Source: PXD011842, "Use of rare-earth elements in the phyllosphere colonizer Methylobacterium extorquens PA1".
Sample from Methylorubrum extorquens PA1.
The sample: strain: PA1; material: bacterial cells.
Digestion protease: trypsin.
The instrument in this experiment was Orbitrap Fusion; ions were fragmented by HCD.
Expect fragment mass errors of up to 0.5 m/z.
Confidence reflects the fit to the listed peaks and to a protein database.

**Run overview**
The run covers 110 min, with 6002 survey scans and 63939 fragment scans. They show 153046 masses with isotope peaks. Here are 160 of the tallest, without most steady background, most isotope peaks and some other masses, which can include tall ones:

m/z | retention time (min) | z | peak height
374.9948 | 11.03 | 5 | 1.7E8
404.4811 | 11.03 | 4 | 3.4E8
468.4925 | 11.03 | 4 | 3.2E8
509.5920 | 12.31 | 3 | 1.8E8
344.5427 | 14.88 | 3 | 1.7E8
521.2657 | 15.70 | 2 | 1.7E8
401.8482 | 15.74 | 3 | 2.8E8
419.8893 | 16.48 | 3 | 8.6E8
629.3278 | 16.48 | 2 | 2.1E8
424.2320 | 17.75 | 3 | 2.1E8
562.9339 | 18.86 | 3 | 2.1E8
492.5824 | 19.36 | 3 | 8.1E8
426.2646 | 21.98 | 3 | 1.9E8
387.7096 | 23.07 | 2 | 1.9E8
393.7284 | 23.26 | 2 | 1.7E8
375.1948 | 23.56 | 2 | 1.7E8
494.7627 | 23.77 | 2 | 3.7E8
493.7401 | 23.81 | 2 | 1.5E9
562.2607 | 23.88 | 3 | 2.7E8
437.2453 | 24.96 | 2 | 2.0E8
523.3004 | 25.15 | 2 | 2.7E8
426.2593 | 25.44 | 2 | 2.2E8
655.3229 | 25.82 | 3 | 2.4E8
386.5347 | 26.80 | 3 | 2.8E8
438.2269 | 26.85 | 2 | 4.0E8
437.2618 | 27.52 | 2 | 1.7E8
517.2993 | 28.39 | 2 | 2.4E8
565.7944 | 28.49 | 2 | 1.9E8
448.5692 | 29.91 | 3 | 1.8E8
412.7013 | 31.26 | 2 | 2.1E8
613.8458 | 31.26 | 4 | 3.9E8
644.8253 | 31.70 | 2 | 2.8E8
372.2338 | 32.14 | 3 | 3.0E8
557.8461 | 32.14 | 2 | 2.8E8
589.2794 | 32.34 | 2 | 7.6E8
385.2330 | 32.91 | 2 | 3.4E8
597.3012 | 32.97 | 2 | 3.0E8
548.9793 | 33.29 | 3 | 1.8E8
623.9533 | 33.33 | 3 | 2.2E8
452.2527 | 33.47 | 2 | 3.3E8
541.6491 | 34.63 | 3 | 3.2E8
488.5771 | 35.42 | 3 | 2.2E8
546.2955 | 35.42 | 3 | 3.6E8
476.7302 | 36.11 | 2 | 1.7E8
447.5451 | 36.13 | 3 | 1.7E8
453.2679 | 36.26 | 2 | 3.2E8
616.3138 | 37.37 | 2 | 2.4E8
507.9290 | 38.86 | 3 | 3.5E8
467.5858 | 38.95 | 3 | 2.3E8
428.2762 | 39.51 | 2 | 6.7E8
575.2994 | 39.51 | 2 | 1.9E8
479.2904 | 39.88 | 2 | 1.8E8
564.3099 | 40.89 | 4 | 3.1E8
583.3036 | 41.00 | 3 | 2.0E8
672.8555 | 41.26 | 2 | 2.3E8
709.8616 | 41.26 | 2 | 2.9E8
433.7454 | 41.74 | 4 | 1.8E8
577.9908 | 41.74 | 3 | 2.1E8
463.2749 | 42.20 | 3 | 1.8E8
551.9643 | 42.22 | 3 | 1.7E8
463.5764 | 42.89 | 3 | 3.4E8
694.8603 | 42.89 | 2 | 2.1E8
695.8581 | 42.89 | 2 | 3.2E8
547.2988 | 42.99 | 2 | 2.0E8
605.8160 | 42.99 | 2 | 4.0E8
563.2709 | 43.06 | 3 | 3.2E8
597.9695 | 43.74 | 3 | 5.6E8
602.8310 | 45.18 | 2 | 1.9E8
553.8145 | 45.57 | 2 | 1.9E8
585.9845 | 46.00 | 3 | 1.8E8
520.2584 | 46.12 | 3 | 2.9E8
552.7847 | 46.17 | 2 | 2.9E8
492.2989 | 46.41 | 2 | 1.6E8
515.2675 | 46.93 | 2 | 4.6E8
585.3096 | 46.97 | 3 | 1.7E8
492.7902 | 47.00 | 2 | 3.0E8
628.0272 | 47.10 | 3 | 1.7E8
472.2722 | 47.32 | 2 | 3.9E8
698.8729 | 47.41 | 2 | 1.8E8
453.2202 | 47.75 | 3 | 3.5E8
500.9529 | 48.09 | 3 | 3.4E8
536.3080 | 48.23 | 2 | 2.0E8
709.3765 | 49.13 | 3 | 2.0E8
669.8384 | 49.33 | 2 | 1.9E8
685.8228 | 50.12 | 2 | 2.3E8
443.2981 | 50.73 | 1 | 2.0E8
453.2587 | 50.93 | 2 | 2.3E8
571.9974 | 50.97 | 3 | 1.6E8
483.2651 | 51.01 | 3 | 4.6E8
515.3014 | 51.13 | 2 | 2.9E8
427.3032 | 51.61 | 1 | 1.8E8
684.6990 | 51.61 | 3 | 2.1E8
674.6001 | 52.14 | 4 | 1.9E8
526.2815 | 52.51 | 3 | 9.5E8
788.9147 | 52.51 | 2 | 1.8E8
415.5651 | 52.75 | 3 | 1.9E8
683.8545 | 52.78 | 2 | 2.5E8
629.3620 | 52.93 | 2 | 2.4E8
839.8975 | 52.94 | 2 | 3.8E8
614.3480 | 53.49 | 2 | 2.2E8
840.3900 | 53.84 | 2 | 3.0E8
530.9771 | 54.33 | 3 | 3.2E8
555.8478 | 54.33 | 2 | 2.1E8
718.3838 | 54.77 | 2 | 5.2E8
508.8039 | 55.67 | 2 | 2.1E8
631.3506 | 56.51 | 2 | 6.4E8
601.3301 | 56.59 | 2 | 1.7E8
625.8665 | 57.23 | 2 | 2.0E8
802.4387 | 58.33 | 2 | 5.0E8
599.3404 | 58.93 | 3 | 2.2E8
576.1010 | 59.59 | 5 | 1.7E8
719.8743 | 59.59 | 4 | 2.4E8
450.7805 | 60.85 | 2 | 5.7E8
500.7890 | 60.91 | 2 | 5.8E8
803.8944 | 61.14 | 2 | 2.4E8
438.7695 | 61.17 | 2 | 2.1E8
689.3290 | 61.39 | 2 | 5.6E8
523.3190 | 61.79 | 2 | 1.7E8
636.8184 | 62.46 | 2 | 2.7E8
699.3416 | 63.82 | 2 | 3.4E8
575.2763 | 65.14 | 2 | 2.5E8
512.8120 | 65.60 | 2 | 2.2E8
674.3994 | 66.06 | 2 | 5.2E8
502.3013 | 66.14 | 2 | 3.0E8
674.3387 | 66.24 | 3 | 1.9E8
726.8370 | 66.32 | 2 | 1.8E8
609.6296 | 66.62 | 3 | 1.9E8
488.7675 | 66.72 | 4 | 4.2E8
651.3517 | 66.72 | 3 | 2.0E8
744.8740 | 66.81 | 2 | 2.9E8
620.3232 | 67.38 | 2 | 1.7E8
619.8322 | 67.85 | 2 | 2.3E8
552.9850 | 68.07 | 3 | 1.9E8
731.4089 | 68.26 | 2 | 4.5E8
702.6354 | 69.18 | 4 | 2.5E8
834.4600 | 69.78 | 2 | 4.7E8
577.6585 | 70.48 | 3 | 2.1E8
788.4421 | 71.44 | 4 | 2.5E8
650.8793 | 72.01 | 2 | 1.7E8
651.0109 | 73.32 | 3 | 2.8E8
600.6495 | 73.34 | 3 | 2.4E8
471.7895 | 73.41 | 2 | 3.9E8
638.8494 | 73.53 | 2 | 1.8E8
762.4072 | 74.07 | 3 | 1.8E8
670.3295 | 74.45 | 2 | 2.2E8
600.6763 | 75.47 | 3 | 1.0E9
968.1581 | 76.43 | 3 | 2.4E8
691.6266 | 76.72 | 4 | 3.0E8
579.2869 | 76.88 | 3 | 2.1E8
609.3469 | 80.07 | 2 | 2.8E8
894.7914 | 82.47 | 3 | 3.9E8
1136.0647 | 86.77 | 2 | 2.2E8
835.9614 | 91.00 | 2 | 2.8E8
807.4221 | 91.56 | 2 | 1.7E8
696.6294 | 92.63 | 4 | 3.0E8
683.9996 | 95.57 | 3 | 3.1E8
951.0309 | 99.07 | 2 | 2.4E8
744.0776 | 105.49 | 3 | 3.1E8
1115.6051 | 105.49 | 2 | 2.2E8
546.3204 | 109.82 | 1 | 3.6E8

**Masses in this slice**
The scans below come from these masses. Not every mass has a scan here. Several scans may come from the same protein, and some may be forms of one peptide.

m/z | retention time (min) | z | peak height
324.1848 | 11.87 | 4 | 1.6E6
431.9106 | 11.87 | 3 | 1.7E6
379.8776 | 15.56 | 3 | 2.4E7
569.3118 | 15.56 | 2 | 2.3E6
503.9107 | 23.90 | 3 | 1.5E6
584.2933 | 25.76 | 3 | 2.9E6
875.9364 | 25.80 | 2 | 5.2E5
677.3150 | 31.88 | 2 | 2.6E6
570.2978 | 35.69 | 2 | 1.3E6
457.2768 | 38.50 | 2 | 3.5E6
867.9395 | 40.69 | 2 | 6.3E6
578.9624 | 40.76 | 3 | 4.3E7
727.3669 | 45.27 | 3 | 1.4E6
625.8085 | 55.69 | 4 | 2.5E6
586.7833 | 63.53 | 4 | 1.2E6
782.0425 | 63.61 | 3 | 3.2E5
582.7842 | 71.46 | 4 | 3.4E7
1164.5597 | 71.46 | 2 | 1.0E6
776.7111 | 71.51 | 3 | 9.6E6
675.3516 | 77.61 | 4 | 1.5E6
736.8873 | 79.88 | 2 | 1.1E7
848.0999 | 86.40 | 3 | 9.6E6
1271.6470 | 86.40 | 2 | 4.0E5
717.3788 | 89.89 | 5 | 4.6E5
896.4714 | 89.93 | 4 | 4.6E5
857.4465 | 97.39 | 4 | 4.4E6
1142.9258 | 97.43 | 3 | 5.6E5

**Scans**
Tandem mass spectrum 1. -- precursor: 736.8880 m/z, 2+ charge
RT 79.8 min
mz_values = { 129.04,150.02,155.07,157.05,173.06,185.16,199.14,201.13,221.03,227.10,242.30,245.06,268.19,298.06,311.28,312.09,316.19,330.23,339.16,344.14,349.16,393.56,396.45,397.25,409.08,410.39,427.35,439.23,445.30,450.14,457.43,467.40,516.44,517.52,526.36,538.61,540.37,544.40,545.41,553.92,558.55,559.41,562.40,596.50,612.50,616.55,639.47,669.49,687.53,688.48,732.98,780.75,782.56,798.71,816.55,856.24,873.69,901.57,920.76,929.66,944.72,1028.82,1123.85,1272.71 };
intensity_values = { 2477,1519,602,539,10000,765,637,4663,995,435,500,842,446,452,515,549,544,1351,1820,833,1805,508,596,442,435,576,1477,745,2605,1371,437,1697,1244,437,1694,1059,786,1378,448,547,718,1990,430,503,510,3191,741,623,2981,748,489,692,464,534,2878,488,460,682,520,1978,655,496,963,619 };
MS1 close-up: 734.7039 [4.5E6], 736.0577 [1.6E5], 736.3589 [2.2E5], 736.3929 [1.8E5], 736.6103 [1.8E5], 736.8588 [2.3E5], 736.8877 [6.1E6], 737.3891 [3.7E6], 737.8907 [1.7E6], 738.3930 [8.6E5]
Peak annotations:
mz,ion
150.02,y1
173.06,a2
201.13,b2
221.03,y2
330.23,b3
344.14,y7^2
349.16,y3
427.35,b4-H2O
445.30,b4
516.44,a5
526.36,b5-H2O
544.40,b5
545.41,b5+i
559.41,y5
616.55,y6
639.47,b6-H2O
669.49,y7-H2O
687.53,y7
688.48,y7+i
816.55,y8
929.66,y9
1028.82,y10
1272.71,y12
Top hit: TVEDVIEAGPLKAM
Certainty: almost certain
Source protein: Alcohol dehydrogenase (adhA, Q49134, Methylorubrum extorquens)

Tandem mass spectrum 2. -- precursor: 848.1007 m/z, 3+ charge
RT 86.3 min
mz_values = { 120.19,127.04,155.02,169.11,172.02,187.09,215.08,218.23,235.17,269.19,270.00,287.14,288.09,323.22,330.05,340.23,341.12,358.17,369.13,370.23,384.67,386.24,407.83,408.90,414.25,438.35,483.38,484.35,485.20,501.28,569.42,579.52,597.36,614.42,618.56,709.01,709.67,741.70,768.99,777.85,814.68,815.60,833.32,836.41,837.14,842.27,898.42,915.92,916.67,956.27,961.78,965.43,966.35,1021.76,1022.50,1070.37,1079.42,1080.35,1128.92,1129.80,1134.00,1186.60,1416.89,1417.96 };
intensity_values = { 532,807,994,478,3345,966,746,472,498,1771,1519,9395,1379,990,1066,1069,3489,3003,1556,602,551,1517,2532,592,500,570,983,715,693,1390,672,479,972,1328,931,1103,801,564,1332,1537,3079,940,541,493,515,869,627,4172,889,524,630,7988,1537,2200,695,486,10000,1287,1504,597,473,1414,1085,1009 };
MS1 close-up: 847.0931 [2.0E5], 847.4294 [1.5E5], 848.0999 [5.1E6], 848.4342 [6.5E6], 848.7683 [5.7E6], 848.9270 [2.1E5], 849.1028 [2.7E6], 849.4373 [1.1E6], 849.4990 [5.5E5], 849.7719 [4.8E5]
Peak annotations:
mz,ion
120.19,imm(F)
172.02,b2
218.23,y2
269.19,b3-H2O
287.14,b3
369.13,b4-NH3
386.24,b4
407.83,y8^2
501.28,b5
597.36,b6-NH3
614.42,b6
618.56,y6
709.01,y14^2
777.85,y15^2
814.68,y8
815.60,y8+i
915.92,y17^2
956.27,y18-H2O^2
961.78,y9
965.43,y18^2
1021.76,y19^2
1070.37,y20-H2O^2
1079.42,y20^2
1128.92,y21^2
1186.60,y22^2
1416.89,y14
1417.96,y14+i
Top hit: GNDVDIVFEHPGEATFPVSTLVAK
Certainty: almost certain
Source protein: Alcohol dehydrogenase (adhA, Q49134, Methylorubrum extorquens)

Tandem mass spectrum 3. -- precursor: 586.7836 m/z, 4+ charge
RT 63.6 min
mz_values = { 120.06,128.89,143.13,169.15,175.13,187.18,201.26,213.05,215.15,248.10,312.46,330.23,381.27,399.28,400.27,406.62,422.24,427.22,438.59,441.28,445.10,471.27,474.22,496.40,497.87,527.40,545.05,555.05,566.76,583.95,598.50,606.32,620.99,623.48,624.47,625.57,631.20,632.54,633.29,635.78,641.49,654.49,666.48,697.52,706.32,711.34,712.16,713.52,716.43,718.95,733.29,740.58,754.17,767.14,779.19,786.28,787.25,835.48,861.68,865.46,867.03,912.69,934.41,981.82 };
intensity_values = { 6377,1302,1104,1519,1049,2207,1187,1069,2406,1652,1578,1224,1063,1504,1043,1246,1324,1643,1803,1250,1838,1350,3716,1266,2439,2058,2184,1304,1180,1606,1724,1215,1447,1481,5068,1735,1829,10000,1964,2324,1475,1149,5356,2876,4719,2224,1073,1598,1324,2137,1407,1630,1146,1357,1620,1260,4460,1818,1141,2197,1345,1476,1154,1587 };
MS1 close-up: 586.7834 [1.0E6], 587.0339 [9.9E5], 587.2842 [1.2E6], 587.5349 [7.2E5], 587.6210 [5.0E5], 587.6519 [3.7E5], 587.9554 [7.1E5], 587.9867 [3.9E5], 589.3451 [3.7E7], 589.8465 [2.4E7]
Peak annotations:
mz,ion
120.06,imm(F)
187.18,a2
215.15,b2
248.10,y2
527.40,y5
583.95,y10^2
624.47,y6
625.57,y6+i
632.54,y11^2
706.32,b6 or y12^2
740.58,b12^2
835.48,b7
865.46,y8
934.41,b8
Top hit: VDPC[Carbamidomethyl]M[Oxidation]SEVFPWDKIPAAHTK
Certainty: almost certain
Source protein: Alcohol dehydrogenase (adhA, Q49134, Methylorubrum extorquens)

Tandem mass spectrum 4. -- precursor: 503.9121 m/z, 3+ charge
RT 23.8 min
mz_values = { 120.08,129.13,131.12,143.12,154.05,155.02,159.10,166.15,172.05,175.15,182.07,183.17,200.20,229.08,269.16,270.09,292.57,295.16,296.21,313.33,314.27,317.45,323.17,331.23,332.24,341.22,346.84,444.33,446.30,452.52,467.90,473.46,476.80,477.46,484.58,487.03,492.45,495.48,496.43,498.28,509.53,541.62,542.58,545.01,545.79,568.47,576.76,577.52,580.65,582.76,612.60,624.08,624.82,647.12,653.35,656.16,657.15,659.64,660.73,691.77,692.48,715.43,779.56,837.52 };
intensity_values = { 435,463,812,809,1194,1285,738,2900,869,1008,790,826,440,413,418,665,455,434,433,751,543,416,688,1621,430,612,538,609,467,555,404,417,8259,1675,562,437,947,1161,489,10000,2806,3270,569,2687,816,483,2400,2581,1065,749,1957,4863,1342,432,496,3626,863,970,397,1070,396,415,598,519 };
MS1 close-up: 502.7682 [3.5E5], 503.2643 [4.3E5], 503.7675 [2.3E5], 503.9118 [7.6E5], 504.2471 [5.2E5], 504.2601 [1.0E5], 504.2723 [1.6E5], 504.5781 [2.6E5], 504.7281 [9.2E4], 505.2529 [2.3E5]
Peak annotations:
mz,ion
120.08,imm(F)
166.15,y2^2
172.05,a2
175.15,y1
182.07,b2-H2O
183.17,b2-NH3
200.20,b2
269.16,b3-H2O
270.09,b3-NH3
331.23,y2
341.22,b4-NH3
446.30,y3
498.28,prec-H2O^3
541.62,y8^2
576.76,y9^2
612.60,y10^2
656.16,y11^2
691.77,y12^2
692.48,y5
Top hit: QASAANQFVM[Oxidation]DRR
Certainty: almost certain
Source protein: Alcohol dehydrogenase (adhA, Q49134, Methylorubrum extorquens)

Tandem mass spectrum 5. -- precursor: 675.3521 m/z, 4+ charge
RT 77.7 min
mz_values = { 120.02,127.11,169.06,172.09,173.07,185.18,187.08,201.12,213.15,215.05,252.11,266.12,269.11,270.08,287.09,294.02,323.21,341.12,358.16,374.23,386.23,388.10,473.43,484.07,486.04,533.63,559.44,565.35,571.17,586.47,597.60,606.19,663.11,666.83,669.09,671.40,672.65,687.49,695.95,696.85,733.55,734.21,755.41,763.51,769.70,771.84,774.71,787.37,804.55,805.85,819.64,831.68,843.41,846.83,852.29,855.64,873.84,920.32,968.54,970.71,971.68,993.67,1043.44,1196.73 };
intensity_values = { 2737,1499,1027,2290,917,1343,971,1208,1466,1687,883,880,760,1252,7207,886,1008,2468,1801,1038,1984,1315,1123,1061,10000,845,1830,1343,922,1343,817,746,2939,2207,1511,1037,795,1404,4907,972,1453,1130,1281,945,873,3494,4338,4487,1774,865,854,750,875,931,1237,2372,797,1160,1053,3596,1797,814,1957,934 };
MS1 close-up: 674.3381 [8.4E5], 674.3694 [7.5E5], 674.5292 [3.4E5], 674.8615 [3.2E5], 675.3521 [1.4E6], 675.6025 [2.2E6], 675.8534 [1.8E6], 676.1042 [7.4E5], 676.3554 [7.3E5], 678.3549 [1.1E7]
Compared with scan 2, this peptide measures about 156.10 Da heavier. Shared peaks include that scan's b2, b3 and b4. Moved by the same mass, divided by the ion's charge: that scan's y2 to 374.23 (y3 here), y6 to 774.71 (y7 here), y8 to 970.71 (y9 here), y8^2 to 486.04 (y9^2 here), y14^2 to 787.37 (y15^2 here).
Peak annotations:
mz,ion
120.02,imm(F)
172.09,b2
269.11,b3-H2O
270.08,b3-NH3
287.09,b3
374.23,y3
386.23,b4
473.43,y4
486.04,y9^2
559.44,y10^2
586.47,y5
687.49,y6
695.95,y19^3
771.84,y21^3
774.71,y7
787.37,y15^2
843.41,b8-NH3 or y23^3
855.64,y16^2 or y8-H2O
920.32,y17^2
970.71,y9
971.68,y9+i
993.67,y18^2
1043.44,y19^2
Top hit: GNDVDIVFEHPGEATFPVSTLVAKR
Certainty: almost certain
Source protein: Alcohol dehydrogenase (adhA, Q49134, Methylorubrum extorquens)

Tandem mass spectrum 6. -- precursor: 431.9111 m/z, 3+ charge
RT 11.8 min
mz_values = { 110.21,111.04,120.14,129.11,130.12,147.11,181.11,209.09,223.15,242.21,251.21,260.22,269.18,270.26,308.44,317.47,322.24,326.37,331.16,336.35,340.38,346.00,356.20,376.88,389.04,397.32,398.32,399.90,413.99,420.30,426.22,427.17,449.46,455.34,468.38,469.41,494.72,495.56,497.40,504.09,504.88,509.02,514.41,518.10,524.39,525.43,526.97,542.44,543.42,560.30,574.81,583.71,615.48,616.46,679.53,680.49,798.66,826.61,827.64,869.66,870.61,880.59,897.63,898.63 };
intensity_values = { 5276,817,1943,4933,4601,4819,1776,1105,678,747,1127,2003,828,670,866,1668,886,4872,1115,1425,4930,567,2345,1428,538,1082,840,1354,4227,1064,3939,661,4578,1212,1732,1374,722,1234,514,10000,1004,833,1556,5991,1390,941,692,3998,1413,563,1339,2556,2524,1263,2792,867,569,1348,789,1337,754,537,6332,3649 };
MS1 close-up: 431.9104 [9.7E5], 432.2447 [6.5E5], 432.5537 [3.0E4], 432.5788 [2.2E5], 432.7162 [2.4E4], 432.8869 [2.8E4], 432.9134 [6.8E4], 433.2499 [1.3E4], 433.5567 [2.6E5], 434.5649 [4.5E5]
Peak annotations:
mz,ion
110.21,imm(H)
120.14,imm(F)
129.11,a1 or y1-H2O
147.11,y1
260.22,y2
308.44,y5^2
340.38,b6^2
376.88,y6^2
397.32,y3
413.99,b7^2
420.30,y7^2
426.22,prec-H2O^3
455.34,b4
468.38,y4
509.02,b9-H2O^2
518.10,b9^2
524.39,b5-H2O
542.44,b5
543.42,b5+i
574.81,b10^2
615.48,y5
616.46,y5+i
679.53,b6
680.49,b6+i
826.61,b7
827.64,b7+i
880.59,b8-NH3
897.63,b8
898.63,b8+i
Top hit: RIQGSHFAHLK
Certainty: almost certain
Source protein: Alcohol dehydrogenase (adhA, Q49134, Methylorubrum extorquens)

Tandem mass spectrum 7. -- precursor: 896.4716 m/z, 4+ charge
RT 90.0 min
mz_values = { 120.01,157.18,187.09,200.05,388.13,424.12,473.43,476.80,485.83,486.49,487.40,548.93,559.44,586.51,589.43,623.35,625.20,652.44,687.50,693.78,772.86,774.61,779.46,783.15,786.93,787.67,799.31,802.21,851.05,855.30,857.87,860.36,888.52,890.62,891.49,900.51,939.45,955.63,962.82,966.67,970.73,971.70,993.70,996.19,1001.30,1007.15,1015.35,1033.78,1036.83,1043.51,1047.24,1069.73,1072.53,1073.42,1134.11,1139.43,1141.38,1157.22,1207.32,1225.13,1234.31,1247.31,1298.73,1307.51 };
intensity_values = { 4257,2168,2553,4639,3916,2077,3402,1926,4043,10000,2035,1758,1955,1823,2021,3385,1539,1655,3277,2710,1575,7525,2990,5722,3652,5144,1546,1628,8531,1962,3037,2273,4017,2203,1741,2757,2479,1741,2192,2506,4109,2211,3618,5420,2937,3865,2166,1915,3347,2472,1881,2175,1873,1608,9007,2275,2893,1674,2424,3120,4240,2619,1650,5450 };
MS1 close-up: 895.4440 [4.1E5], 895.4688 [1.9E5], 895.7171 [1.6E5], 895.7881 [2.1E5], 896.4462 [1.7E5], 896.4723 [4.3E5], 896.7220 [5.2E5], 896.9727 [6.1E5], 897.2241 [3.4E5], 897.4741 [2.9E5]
Relative to scan 5, the neutral mass is about 884.48 Da heavier. Recurring here: scan 5's y4, y5, y6, y7, y9, y10^2, y18^2 and y19^2.
Peak annotations:
mz,ion
120.01,imm(F)
157.18,y1-H2O or a2
388.13,y7^2
473.43,y4
559.44,y10^2
586.51,y5
687.50,y6
693.78,b13^2
774.61,y7
900.51,y25^3
970.73,y9
971.70,y9+i
993.70,y18^2
1043.51,y19^2
1157.22,y21^2
1307.51,b24^2
Top hit: AIWDITGKGNDVDIVFEHPGEATFPVSTLVAKR
Certainty: highly likely
Source protein: Alcohol dehydrogenase (adhA, Q49134, Methylorubrum extorquens)

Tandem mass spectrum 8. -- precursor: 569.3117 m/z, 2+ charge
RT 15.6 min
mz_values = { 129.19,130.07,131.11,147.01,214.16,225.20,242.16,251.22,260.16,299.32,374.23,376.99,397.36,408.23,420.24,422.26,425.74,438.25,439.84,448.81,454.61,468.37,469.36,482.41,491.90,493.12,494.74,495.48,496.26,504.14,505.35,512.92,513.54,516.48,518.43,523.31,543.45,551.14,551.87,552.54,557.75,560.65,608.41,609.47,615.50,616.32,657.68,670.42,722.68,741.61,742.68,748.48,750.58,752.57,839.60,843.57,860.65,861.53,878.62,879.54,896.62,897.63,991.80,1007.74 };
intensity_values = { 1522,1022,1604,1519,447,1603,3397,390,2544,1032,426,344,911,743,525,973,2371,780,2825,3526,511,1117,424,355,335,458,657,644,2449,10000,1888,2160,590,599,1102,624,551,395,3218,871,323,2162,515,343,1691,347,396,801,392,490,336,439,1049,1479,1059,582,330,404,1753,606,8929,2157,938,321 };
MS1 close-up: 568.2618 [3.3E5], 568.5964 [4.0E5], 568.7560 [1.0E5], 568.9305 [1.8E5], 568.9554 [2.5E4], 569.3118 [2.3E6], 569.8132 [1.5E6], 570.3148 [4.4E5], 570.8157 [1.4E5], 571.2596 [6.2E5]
Compared with scan 6, the neutral mass is about 156.10 Da lighter. Recurring here: that scan's y3, y4, y5 and y6^2. Shifted by that mass: scan 6's b4 to 299.32 (b3 here), b6 to 523.31 (b5 here), b7 to 670.42 (b6 here), b8 to 741.61 (b7 here).
Peak annotations:
mz,ion
129.19,y1-H2O
225.20,b2-NH3
242.16,b2
299.32,b3
376.99,y6^2
397.36,y3
439.84,b8^2 or y8-H2O^2
448.81,y8^2
468.37,y4
469.36,y4+i
495.48,a5
504.14,y9-H2O^2
512.92,y9^2
523.31,b5
560.65,prec-H2O^2
615.50,y5
616.32,y5+i
670.42,b6
741.61,b7
752.57,y6
839.60,y7
860.65,b8-H2O
861.53,b8-NH3
878.62,b8 or y8-H2O
896.62,y8
897.63,y8+i
Top hit: IQGSHFAHLK
Certainty: almost certain
Source protein: Alcohol dehydrogenase (adhA, Q49134, Methylorubrum extorquens)

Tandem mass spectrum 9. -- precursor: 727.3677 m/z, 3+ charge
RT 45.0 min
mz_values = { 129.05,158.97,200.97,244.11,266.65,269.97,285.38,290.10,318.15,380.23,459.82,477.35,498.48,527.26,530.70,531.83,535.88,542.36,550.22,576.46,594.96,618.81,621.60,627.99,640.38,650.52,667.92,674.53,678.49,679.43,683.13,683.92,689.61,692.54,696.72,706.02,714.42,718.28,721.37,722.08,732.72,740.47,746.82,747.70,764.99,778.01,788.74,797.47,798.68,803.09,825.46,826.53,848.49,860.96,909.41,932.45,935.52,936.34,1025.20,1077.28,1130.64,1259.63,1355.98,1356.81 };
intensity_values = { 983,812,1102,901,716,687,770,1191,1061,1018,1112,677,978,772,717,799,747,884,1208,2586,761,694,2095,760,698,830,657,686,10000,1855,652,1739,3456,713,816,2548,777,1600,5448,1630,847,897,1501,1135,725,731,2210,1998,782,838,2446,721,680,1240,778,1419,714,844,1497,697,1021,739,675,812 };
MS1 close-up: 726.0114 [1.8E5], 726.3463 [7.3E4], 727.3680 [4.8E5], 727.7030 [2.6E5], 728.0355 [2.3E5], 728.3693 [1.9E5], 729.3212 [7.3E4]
Peak annotations:
mz,ion
318.15,b2
477.35,y4
542.36,b4-H2O
576.46,y5
678.49,y13^2
683.92,y18^3
689.61,y6
721.37,prec-H2O^3
746.82,b13^2 or y14^2
788.74,y7
797.47,a6
803.09,b14^2
825.46,b6
826.53,b6+i
932.45,y17^2
1025.20,y18^2
1355.98,y13
Top hit: MWKNQHPPGNMAVLVNSTR
Certainty: highly likely
Source protein: Alcohol dehydrogenase (adhA, Q49134, Methylorubrum extorquens)

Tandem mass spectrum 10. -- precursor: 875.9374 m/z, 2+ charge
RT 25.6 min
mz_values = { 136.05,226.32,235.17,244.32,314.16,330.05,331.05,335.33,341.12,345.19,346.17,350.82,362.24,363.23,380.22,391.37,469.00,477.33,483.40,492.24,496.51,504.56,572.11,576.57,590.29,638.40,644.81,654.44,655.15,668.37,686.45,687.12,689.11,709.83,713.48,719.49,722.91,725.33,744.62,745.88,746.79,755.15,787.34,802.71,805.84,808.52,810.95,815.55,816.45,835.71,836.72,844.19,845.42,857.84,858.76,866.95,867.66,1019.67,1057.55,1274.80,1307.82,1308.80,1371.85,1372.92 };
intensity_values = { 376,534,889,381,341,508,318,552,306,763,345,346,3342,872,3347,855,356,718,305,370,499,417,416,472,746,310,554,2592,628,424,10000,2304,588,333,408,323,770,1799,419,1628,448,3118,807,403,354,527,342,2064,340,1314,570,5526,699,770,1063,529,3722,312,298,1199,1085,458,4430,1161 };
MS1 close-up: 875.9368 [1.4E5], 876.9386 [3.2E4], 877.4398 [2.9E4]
Peak annotations:
mz,ion
226.32,b2-NH3
362.24,b3-H2O
380.22,b3
576.57,y5
686.45,y13^2
755.15,y14^2
1274.80,y12 or b12
1371.85,y13
1372.92,y13+i
Top hit: NQHPPGNM[Oxidation]AVLVNSTR
Certainty: highly likely
Source protein: Alcohol dehydrogenase (adhA, Q49134, Methylorubrum extorquens)

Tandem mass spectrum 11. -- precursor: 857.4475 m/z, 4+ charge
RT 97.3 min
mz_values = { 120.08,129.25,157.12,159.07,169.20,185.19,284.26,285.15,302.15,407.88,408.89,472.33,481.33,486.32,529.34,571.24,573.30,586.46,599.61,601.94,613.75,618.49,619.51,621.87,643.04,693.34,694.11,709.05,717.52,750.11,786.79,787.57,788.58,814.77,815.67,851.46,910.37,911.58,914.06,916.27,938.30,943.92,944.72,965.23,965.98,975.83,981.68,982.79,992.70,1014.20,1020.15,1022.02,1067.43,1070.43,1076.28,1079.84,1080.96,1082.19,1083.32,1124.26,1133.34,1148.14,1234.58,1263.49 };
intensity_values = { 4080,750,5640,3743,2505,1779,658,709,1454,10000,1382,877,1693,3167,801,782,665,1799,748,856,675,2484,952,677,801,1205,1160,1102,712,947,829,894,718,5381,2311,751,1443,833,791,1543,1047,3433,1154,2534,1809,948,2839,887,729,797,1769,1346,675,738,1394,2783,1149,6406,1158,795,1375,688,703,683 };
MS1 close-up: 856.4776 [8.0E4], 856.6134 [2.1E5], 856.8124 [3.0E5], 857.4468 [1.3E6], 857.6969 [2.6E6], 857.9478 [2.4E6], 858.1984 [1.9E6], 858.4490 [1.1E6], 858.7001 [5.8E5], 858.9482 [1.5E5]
Relative to scan 7, the neutral mass is about 156.10 Da lighter. Shared peaks include that scan's b13^2. Shifted by that mass, divided by the ion's charge: scan 7's y7 to 618.49 (y6 here), y9 to 814.77 (y8 here), y10^2 to 481.33 (y9^2 here), y19^2 to 965.23 (y18^2 here).
Peak annotations:
mz,ion
120.08,imm(F)
129.25,y1-H2O
157.12,a2
159.07,imm(W)
185.19,b2
407.88,y8^2
481.33,y9^2
486.32,b4
586.46,b11^2
618.49,y6
619.51,y6+i
693.34,b13^2
709.05,y14^2
717.52,y7
750.11,b14^2
814.77,y8
815.67,y8+i
943.92,y27^3
965.23,y18^2
1022.02,y19^2
Top hit: AIWDITGKGNDVDIVFEHPGEATFPVSTLVAK
Certainty: almost certain
Source protein: Alcohol dehydrogenase (adhA, Q49134, Methylorubrum extorquens)

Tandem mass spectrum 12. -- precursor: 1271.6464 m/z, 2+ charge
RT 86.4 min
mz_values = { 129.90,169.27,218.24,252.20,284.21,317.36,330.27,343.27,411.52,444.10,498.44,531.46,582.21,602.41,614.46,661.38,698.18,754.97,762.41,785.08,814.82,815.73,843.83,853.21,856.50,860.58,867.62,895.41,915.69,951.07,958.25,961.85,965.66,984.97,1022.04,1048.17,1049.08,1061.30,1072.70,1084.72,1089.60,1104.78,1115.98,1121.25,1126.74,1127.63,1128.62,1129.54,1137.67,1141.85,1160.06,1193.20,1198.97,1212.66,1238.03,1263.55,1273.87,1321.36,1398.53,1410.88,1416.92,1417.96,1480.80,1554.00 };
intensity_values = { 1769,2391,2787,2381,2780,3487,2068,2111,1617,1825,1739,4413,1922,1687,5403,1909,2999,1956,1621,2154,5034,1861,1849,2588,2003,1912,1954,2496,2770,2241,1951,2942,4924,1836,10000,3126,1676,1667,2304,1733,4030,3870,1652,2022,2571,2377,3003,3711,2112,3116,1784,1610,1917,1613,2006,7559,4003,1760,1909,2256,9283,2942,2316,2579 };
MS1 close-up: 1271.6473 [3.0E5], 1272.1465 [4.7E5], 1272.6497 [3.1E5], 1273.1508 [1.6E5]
Same neutral mass as scan 2, in a different charge state and at about the same time. Recurring here: that scan's b6, y2, y8, y9, y14, y17^2, y19^2 and y21^2.
Peak annotations:
mz,ion
218.24,y2
317.36,y3
531.46,y5
614.46,b6
814.82,y8
815.73,y8+i
860.58,b8
915.69,y17^2
961.85,y9
1022.04,y19^2
1126.74,b10
1128.62,y21^2
1198.97,b23^2
1416.92,y14
1417.96,y14+i
1480.80,b14
1554.00,y15
Top hit: GNDVDIVFEHPGEATFPVSTLVAK
Certainty: almost certain
Source protein: Alcohol dehydrogenase (adhA, Q49134, Methylorubrum extorquens)

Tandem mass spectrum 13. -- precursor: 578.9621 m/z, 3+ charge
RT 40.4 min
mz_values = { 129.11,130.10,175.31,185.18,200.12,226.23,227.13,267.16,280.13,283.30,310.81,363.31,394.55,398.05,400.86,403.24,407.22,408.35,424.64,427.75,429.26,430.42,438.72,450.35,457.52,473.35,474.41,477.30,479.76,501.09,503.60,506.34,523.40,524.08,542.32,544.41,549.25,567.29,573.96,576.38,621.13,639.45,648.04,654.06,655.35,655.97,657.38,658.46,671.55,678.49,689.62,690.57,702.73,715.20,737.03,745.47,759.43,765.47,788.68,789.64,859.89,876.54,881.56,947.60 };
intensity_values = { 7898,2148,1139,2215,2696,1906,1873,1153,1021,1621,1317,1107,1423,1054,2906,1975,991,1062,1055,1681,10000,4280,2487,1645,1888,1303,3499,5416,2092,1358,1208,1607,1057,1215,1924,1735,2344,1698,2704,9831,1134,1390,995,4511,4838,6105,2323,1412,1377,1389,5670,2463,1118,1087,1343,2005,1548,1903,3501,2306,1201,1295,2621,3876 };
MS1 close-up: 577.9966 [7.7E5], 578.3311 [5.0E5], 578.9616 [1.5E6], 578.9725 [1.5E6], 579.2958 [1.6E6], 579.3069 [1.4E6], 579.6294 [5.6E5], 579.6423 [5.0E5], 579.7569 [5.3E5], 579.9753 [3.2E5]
Compared with scan 9, this peptide measures about 445.22 Da lighter. The peaks in common include scan 9's y5, y6 and y7.
Peak annotations:
mz,ion
175.31,y1
226.23,b2-NH3
363.31,y3
438.72,b8^2
474.41,b9^2
477.30,y4 or b4
524.08,b10^2
576.38,y5
621.13,b12-H2O^2 or y12-H2O^2
689.62,y6
690.57,y6+i
745.47,b7
788.68,y7
789.64,y7+i
876.54,b8
947.60,b9
Top hit: NQHPPGNMAVLVNSTR
Certainty: almost certain
Source protein: Alcohol dehydrogenase (adhA, Q49134, Methylorubrum extorquens)

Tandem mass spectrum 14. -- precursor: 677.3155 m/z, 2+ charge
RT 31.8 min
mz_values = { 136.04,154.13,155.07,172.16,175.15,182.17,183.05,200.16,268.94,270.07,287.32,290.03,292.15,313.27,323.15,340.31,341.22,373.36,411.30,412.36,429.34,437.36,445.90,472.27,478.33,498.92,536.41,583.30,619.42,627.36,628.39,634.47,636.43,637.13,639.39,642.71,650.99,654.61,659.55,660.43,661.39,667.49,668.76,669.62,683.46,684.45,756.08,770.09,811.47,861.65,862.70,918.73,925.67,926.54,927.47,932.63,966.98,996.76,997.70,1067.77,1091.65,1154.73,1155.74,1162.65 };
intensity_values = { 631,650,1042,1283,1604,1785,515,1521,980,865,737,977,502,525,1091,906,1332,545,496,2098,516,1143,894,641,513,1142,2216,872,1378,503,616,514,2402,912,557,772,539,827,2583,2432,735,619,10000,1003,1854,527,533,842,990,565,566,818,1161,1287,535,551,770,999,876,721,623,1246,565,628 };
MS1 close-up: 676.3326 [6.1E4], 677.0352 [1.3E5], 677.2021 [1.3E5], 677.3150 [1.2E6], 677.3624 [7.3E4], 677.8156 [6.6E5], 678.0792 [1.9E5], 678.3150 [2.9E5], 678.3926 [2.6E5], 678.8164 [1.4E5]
Relative to scan 4, the neutral mass is about 156.10 Da lighter. Recurring here: that scan's b2 and y1. Moved by the same mass, divided by the ion's charge: that scan's y5 to 536.41 (y4 here), y9^2 to 498.92 (y8^2 here).
Peak annotations:
mz,ion
172.16,a2
175.15,y1
182.17,b2-H2O
200.16,b2
287.32,b3
340.31,b4-H2O
341.22,b4-NH3
411.30,b5-H2O
412.36,b5-NH3
429.34,b5
437.36,y3
498.92,y8^2
536.41,y4
668.76,prec-H2O^2
683.46,y5
684.45,y5+i
811.47,y6
925.67,y7
996.76,y8
1067.77,y9
1154.73,y10
1155.74,y10+i
1162.65,b11-NH3
Top hit: QASAANQFVM[Oxidation]DR
Certainty: almost certain
Source protein: Alcohol dehydrogenase (adhA, Q49134, Methylorubrum extorquens)

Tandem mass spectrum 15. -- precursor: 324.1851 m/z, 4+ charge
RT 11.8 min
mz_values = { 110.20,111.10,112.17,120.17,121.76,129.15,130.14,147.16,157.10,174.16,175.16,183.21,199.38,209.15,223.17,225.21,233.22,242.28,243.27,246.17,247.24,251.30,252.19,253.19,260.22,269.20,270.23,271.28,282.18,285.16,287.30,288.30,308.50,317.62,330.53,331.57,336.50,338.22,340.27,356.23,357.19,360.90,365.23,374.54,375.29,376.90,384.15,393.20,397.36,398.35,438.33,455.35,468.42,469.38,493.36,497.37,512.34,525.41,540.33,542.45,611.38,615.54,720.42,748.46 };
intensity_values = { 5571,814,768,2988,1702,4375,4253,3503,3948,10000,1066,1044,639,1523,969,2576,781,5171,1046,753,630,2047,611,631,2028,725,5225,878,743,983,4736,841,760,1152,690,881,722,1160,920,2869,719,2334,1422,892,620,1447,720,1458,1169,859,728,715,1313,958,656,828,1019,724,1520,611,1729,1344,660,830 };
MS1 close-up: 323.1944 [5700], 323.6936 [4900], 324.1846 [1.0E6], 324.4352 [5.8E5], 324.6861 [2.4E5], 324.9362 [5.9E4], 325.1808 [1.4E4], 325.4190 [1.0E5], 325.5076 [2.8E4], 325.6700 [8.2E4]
Same neutral mass as scan 6, at another charge and at about the same time. Recurring here: that scan's b6^2, y1, y2, y3, y4, y5, y5^2 and y6^2.
Peak annotations:
mz,ion
110.20,imm(H)
120.17,imm(F)
129.15,a1 or y1-H2O
147.16,y1
199.38,y3^2
242.28,a2 or y2-H2O
253.19,b2-NH3
260.22,y2
270.23,b2
308.50,y5^2
340.27,b6^2
376.90,y6^2
397.36,y3
438.33,b4-NH3
455.35,b4
468.42,y4
542.45,b5
615.54,y5
Top hit: RIQGSHFAHLK
Certainty: almost certain
Source protein: Alcohol dehydrogenase (adhA, Q49134, Methylorubrum extorquens)

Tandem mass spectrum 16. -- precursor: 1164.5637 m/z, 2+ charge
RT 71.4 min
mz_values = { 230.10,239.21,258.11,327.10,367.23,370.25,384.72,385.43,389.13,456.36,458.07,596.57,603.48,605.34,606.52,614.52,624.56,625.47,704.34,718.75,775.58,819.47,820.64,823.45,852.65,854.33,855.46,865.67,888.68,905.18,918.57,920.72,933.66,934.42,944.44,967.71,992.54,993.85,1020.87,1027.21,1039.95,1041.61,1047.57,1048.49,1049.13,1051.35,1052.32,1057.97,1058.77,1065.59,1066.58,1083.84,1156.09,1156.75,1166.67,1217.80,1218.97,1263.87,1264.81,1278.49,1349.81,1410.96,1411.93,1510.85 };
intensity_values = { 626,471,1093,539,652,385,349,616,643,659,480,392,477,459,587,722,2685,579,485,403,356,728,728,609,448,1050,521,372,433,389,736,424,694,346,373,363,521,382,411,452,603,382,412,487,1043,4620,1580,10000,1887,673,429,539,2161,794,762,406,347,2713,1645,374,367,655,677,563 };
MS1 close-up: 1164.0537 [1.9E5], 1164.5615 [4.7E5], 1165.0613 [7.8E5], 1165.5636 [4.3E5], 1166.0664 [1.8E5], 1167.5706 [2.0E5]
Relative to scan 3, this peptide measures about 15.99 Da lighter. Recurring here: that scan's y6 and y8. Shifted by that mass: scan 3's b7 to 819.47, b8 to 918.57.
Peak annotations:
mz,ion
385.43,y3
456.36,y4
603.48,b5
606.52,y6-H2O
624.56,y6
625.47,y6+i
819.47,b7
865.67,y8
918.57,b8
1047.57,b9-H2O
1057.97,y18^2
1065.59,b9
1066.58,b9+i
1263.87,y11
1264.81,y11+i
1410.96,y12
1411.93,y12+i
Top hit: VDPC[Carbamidomethyl]MSEVFPWDKIPAAHTK
Certainty: almost certain
Source protein: Alcohol dehydrogenase (adhA, Q49134, Methylorubrum extorquens)

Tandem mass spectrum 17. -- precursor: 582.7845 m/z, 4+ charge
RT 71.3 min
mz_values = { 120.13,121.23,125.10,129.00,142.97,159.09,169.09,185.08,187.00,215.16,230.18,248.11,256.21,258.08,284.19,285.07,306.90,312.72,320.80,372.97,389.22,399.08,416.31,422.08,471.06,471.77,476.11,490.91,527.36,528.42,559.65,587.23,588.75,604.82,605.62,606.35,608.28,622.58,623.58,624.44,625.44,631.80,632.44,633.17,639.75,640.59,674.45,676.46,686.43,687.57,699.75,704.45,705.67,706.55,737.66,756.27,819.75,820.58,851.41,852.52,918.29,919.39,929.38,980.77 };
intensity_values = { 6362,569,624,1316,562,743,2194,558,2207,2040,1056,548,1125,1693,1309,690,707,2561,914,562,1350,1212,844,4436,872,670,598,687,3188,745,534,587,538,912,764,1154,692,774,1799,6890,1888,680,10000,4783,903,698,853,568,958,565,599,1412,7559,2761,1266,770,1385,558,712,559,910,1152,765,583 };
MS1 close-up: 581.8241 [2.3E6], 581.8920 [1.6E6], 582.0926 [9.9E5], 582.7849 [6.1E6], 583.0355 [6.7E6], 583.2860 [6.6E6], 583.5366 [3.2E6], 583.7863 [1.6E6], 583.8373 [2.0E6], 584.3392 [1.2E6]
Relative to scan 3, this peptide measures about 16.00 Da lighter. Recurring here: that scan's b2, y2, y5, y6 and y11^2.
Peak annotations:
mz,ion
120.13,imm(F)
159.09,imm(W)
215.16,b2
230.18,y2-H2O
248.11,y2
284.19,a3
312.72,y6^2
422.08,y11^3
471.06,y12^3
490.91,y9^2
527.36,y5
528.42,y5+i
606.35,y6-H2O
623.58,y11-H2O^2
624.44,y6
625.44,y6+i
632.44,y11^2
705.67,y18^3 or y12^2
737.66,y7
980.77,y9
Top hit: VDPC[Carbamidomethyl]MSEVFPWDKIPAAHTK
Certainty: almost certain
Source protein: Alcohol dehydrogenase (adhA, Q49134, Methylorubrum extorquens)

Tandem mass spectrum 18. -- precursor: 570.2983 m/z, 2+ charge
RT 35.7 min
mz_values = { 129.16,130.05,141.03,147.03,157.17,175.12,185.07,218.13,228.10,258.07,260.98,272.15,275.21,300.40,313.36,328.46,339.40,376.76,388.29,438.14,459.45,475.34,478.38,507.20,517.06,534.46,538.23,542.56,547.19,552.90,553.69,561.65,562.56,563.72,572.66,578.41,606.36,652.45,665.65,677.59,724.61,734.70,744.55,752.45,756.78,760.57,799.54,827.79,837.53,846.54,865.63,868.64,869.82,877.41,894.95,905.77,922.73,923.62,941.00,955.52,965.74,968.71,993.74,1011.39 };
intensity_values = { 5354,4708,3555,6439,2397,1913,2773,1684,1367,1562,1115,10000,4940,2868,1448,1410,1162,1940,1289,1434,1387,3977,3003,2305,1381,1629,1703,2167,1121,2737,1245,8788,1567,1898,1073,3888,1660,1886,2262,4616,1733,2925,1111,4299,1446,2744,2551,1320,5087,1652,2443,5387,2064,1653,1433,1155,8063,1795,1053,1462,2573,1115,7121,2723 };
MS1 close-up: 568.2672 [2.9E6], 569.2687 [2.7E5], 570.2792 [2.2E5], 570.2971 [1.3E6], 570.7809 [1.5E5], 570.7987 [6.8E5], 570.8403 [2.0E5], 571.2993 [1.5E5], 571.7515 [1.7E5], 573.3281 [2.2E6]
Peak annotations:
mz,ion
129.16,a1 or y1-H2O
147.03,y1
218.13,y2
272.15,b2
275.21,y3
388.29,y4
475.34,y5
534.46,b4
561.65,prec-H2O^2
606.36,y6
752.45,b6
865.63,b7
868.64,y8
869.82,y8+i
922.73,b8
923.62,b8+i
993.74,b9
Top hit: RDYVMSLGAK
Certainty: almost certain
Source protein: Alcohol dehydrogenase (adhA, Q49134, Methylorubrum extorquens)

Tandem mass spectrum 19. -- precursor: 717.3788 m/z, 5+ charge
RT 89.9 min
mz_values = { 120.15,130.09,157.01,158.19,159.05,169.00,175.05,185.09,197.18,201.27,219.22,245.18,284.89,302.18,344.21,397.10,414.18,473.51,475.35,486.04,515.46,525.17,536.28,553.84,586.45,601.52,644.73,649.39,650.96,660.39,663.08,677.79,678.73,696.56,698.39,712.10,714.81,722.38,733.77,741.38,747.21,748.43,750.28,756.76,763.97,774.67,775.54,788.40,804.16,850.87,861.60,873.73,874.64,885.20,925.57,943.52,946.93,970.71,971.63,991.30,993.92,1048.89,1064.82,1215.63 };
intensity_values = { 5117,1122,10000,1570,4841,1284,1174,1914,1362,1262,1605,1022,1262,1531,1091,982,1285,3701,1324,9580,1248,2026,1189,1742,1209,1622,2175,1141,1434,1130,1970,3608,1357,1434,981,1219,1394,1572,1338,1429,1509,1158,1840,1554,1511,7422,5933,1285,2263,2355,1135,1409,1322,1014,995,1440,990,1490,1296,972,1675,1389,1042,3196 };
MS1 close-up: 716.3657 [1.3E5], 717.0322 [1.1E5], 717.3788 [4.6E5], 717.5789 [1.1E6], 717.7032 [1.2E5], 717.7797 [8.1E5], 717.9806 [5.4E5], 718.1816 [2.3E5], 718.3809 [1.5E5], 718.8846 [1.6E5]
The same neutral mass as scan 7, in a different charge state and at about the same time. Recurring here: that scan's y4, y5, y7, y9 and y18^2.
Peak annotations:
mz,ion
120.15,imm(F)
157.01,a2 or y1-H2O
159.05,imm(W)
175.05,y1
185.09,b2
473.51,y4
486.04,y9^2 or b4
586.45,y5
663.08,y18^3
733.77,y20^3
750.28,b14^2
774.67,y7
873.73,y8
925.57,b9-NH3
970.71,y9
993.92,y18^2
Top hit: AIWDITGKGNDVDIVFEHPGEATFPVSTLVAKR
Certainty: highly likely
Source protein: Alcohol dehydrogenase (adhA, Q49134, Methylorubrum extorquens)

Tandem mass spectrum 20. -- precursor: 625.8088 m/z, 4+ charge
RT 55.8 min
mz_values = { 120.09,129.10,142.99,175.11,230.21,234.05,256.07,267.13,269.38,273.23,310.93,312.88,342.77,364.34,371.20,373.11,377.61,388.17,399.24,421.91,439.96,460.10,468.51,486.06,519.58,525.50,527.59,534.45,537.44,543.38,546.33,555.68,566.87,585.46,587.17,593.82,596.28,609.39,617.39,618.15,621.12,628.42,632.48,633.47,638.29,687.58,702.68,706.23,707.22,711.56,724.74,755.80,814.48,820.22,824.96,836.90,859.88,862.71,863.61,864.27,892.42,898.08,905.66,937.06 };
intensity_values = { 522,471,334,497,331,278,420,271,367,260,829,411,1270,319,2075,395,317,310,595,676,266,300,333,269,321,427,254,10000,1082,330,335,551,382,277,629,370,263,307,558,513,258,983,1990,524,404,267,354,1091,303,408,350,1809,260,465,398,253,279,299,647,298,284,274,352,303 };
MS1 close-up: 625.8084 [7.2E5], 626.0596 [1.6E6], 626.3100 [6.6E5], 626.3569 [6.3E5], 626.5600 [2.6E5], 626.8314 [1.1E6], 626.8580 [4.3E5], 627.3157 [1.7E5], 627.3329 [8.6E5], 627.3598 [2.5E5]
Peak annotations:
mz,ion
120.09,imm(F)
256.07,b2
371.20,b3
628.42,b5
632.48,y11^2
706.23,y12^2 or b18^3
755.80,y13^2
863.61,y15^2
937.06,y16^2
Top hit: RVDPC[Carbamidomethyl]M[Oxidation]SEVFPWDKIPAAHTK
Certainty: almost certain
Source protein: Alcohol dehydrogenase (adhA, Q49134, Methylorubrum extorquens)

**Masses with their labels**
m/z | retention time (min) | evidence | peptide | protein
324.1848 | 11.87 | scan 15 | RIQGSHFAHLK | adhA
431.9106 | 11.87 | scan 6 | RIQGSHFAHLK | adhA
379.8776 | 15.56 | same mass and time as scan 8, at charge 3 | IQGSHFAHLK | adhA
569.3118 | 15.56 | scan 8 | IQGSHFAHLK | adhA
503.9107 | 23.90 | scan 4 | QASAANQFVM[Oxidation]DRR | adhA
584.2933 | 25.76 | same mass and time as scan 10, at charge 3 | NQHPPGNM[Oxidation]AVLVNSTR | adhA
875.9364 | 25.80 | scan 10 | NQHPPGNM[Oxidation]AVLVNSTR | adhA
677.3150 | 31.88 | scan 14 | QASAANQFVM[Oxidation]DR | adhA
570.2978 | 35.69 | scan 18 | RDYVMSLGAK | adhA
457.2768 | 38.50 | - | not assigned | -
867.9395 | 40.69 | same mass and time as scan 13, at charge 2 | NQHPPGNMAVLVNSTR | adhA
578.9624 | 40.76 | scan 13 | NQHPPGNMAVLVNSTR | adhA
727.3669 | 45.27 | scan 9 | MWKNQHPPGNMAVLVNSTR | adhA
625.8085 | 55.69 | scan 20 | RVDPC[Carbamidomethyl]M[Oxidation]SEVFPWDKIPAAHTK | adhA
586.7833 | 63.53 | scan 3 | VDPC[Carbamidomethyl]M[Oxidation]SEVFPWDKIPAAHTK | adhA
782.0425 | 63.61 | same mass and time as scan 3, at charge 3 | VDPC[Carbamidomethyl]M[Oxidation]SEVFPWDKIPAAHTK | adhA
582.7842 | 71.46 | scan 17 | VDPC[Carbamidomethyl]MSEVFPWDKIPAAHTK | adhA
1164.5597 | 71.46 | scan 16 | VDPC[Carbamidomethyl]MSEVFPWDKIPAAHTK | adhA
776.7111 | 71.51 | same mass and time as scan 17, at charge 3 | VDPC[Carbamidomethyl]MSEVFPWDKIPAAHTK | adhA
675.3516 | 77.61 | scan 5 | GNDVDIVFEHPGEATFPVSTLVAKR | adhA
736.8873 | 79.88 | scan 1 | TVEDVIEAGPLKAM | adhA
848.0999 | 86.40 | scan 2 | GNDVDIVFEHPGEATFPVSTLVAK | adhA
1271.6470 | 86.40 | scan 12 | GNDVDIVFEHPGEATFPVSTLVAK | adhA
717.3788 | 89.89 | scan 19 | AIWDITGKGNDVDIVFEHPGEATFPVSTLVAKR | adhA
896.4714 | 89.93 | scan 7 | AIWDITGKGNDVDIVFEHPGEATFPVSTLVAKR | adhA
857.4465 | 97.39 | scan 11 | AIWDITGKGNDVDIVFEHPGEATFPVSTLVAK | adhA
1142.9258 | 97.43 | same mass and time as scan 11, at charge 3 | AIWDITGKGNDVDIVFEHPGEATFPVSTLVAK | adhA

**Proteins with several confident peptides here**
- Scans 1, 2, 3, 4, 5, 6, 7, 8, 9, 10, 11, 12, 13, 14, 15, 16, 17, 18, 19 and 20: 14 peptides of Alcohol dehydrogenase (adhA, Q49134, Methylorubrum extorquens). These scans cover residues 248-257, 292-324, 352-414 and 419-432 of its 432 residues.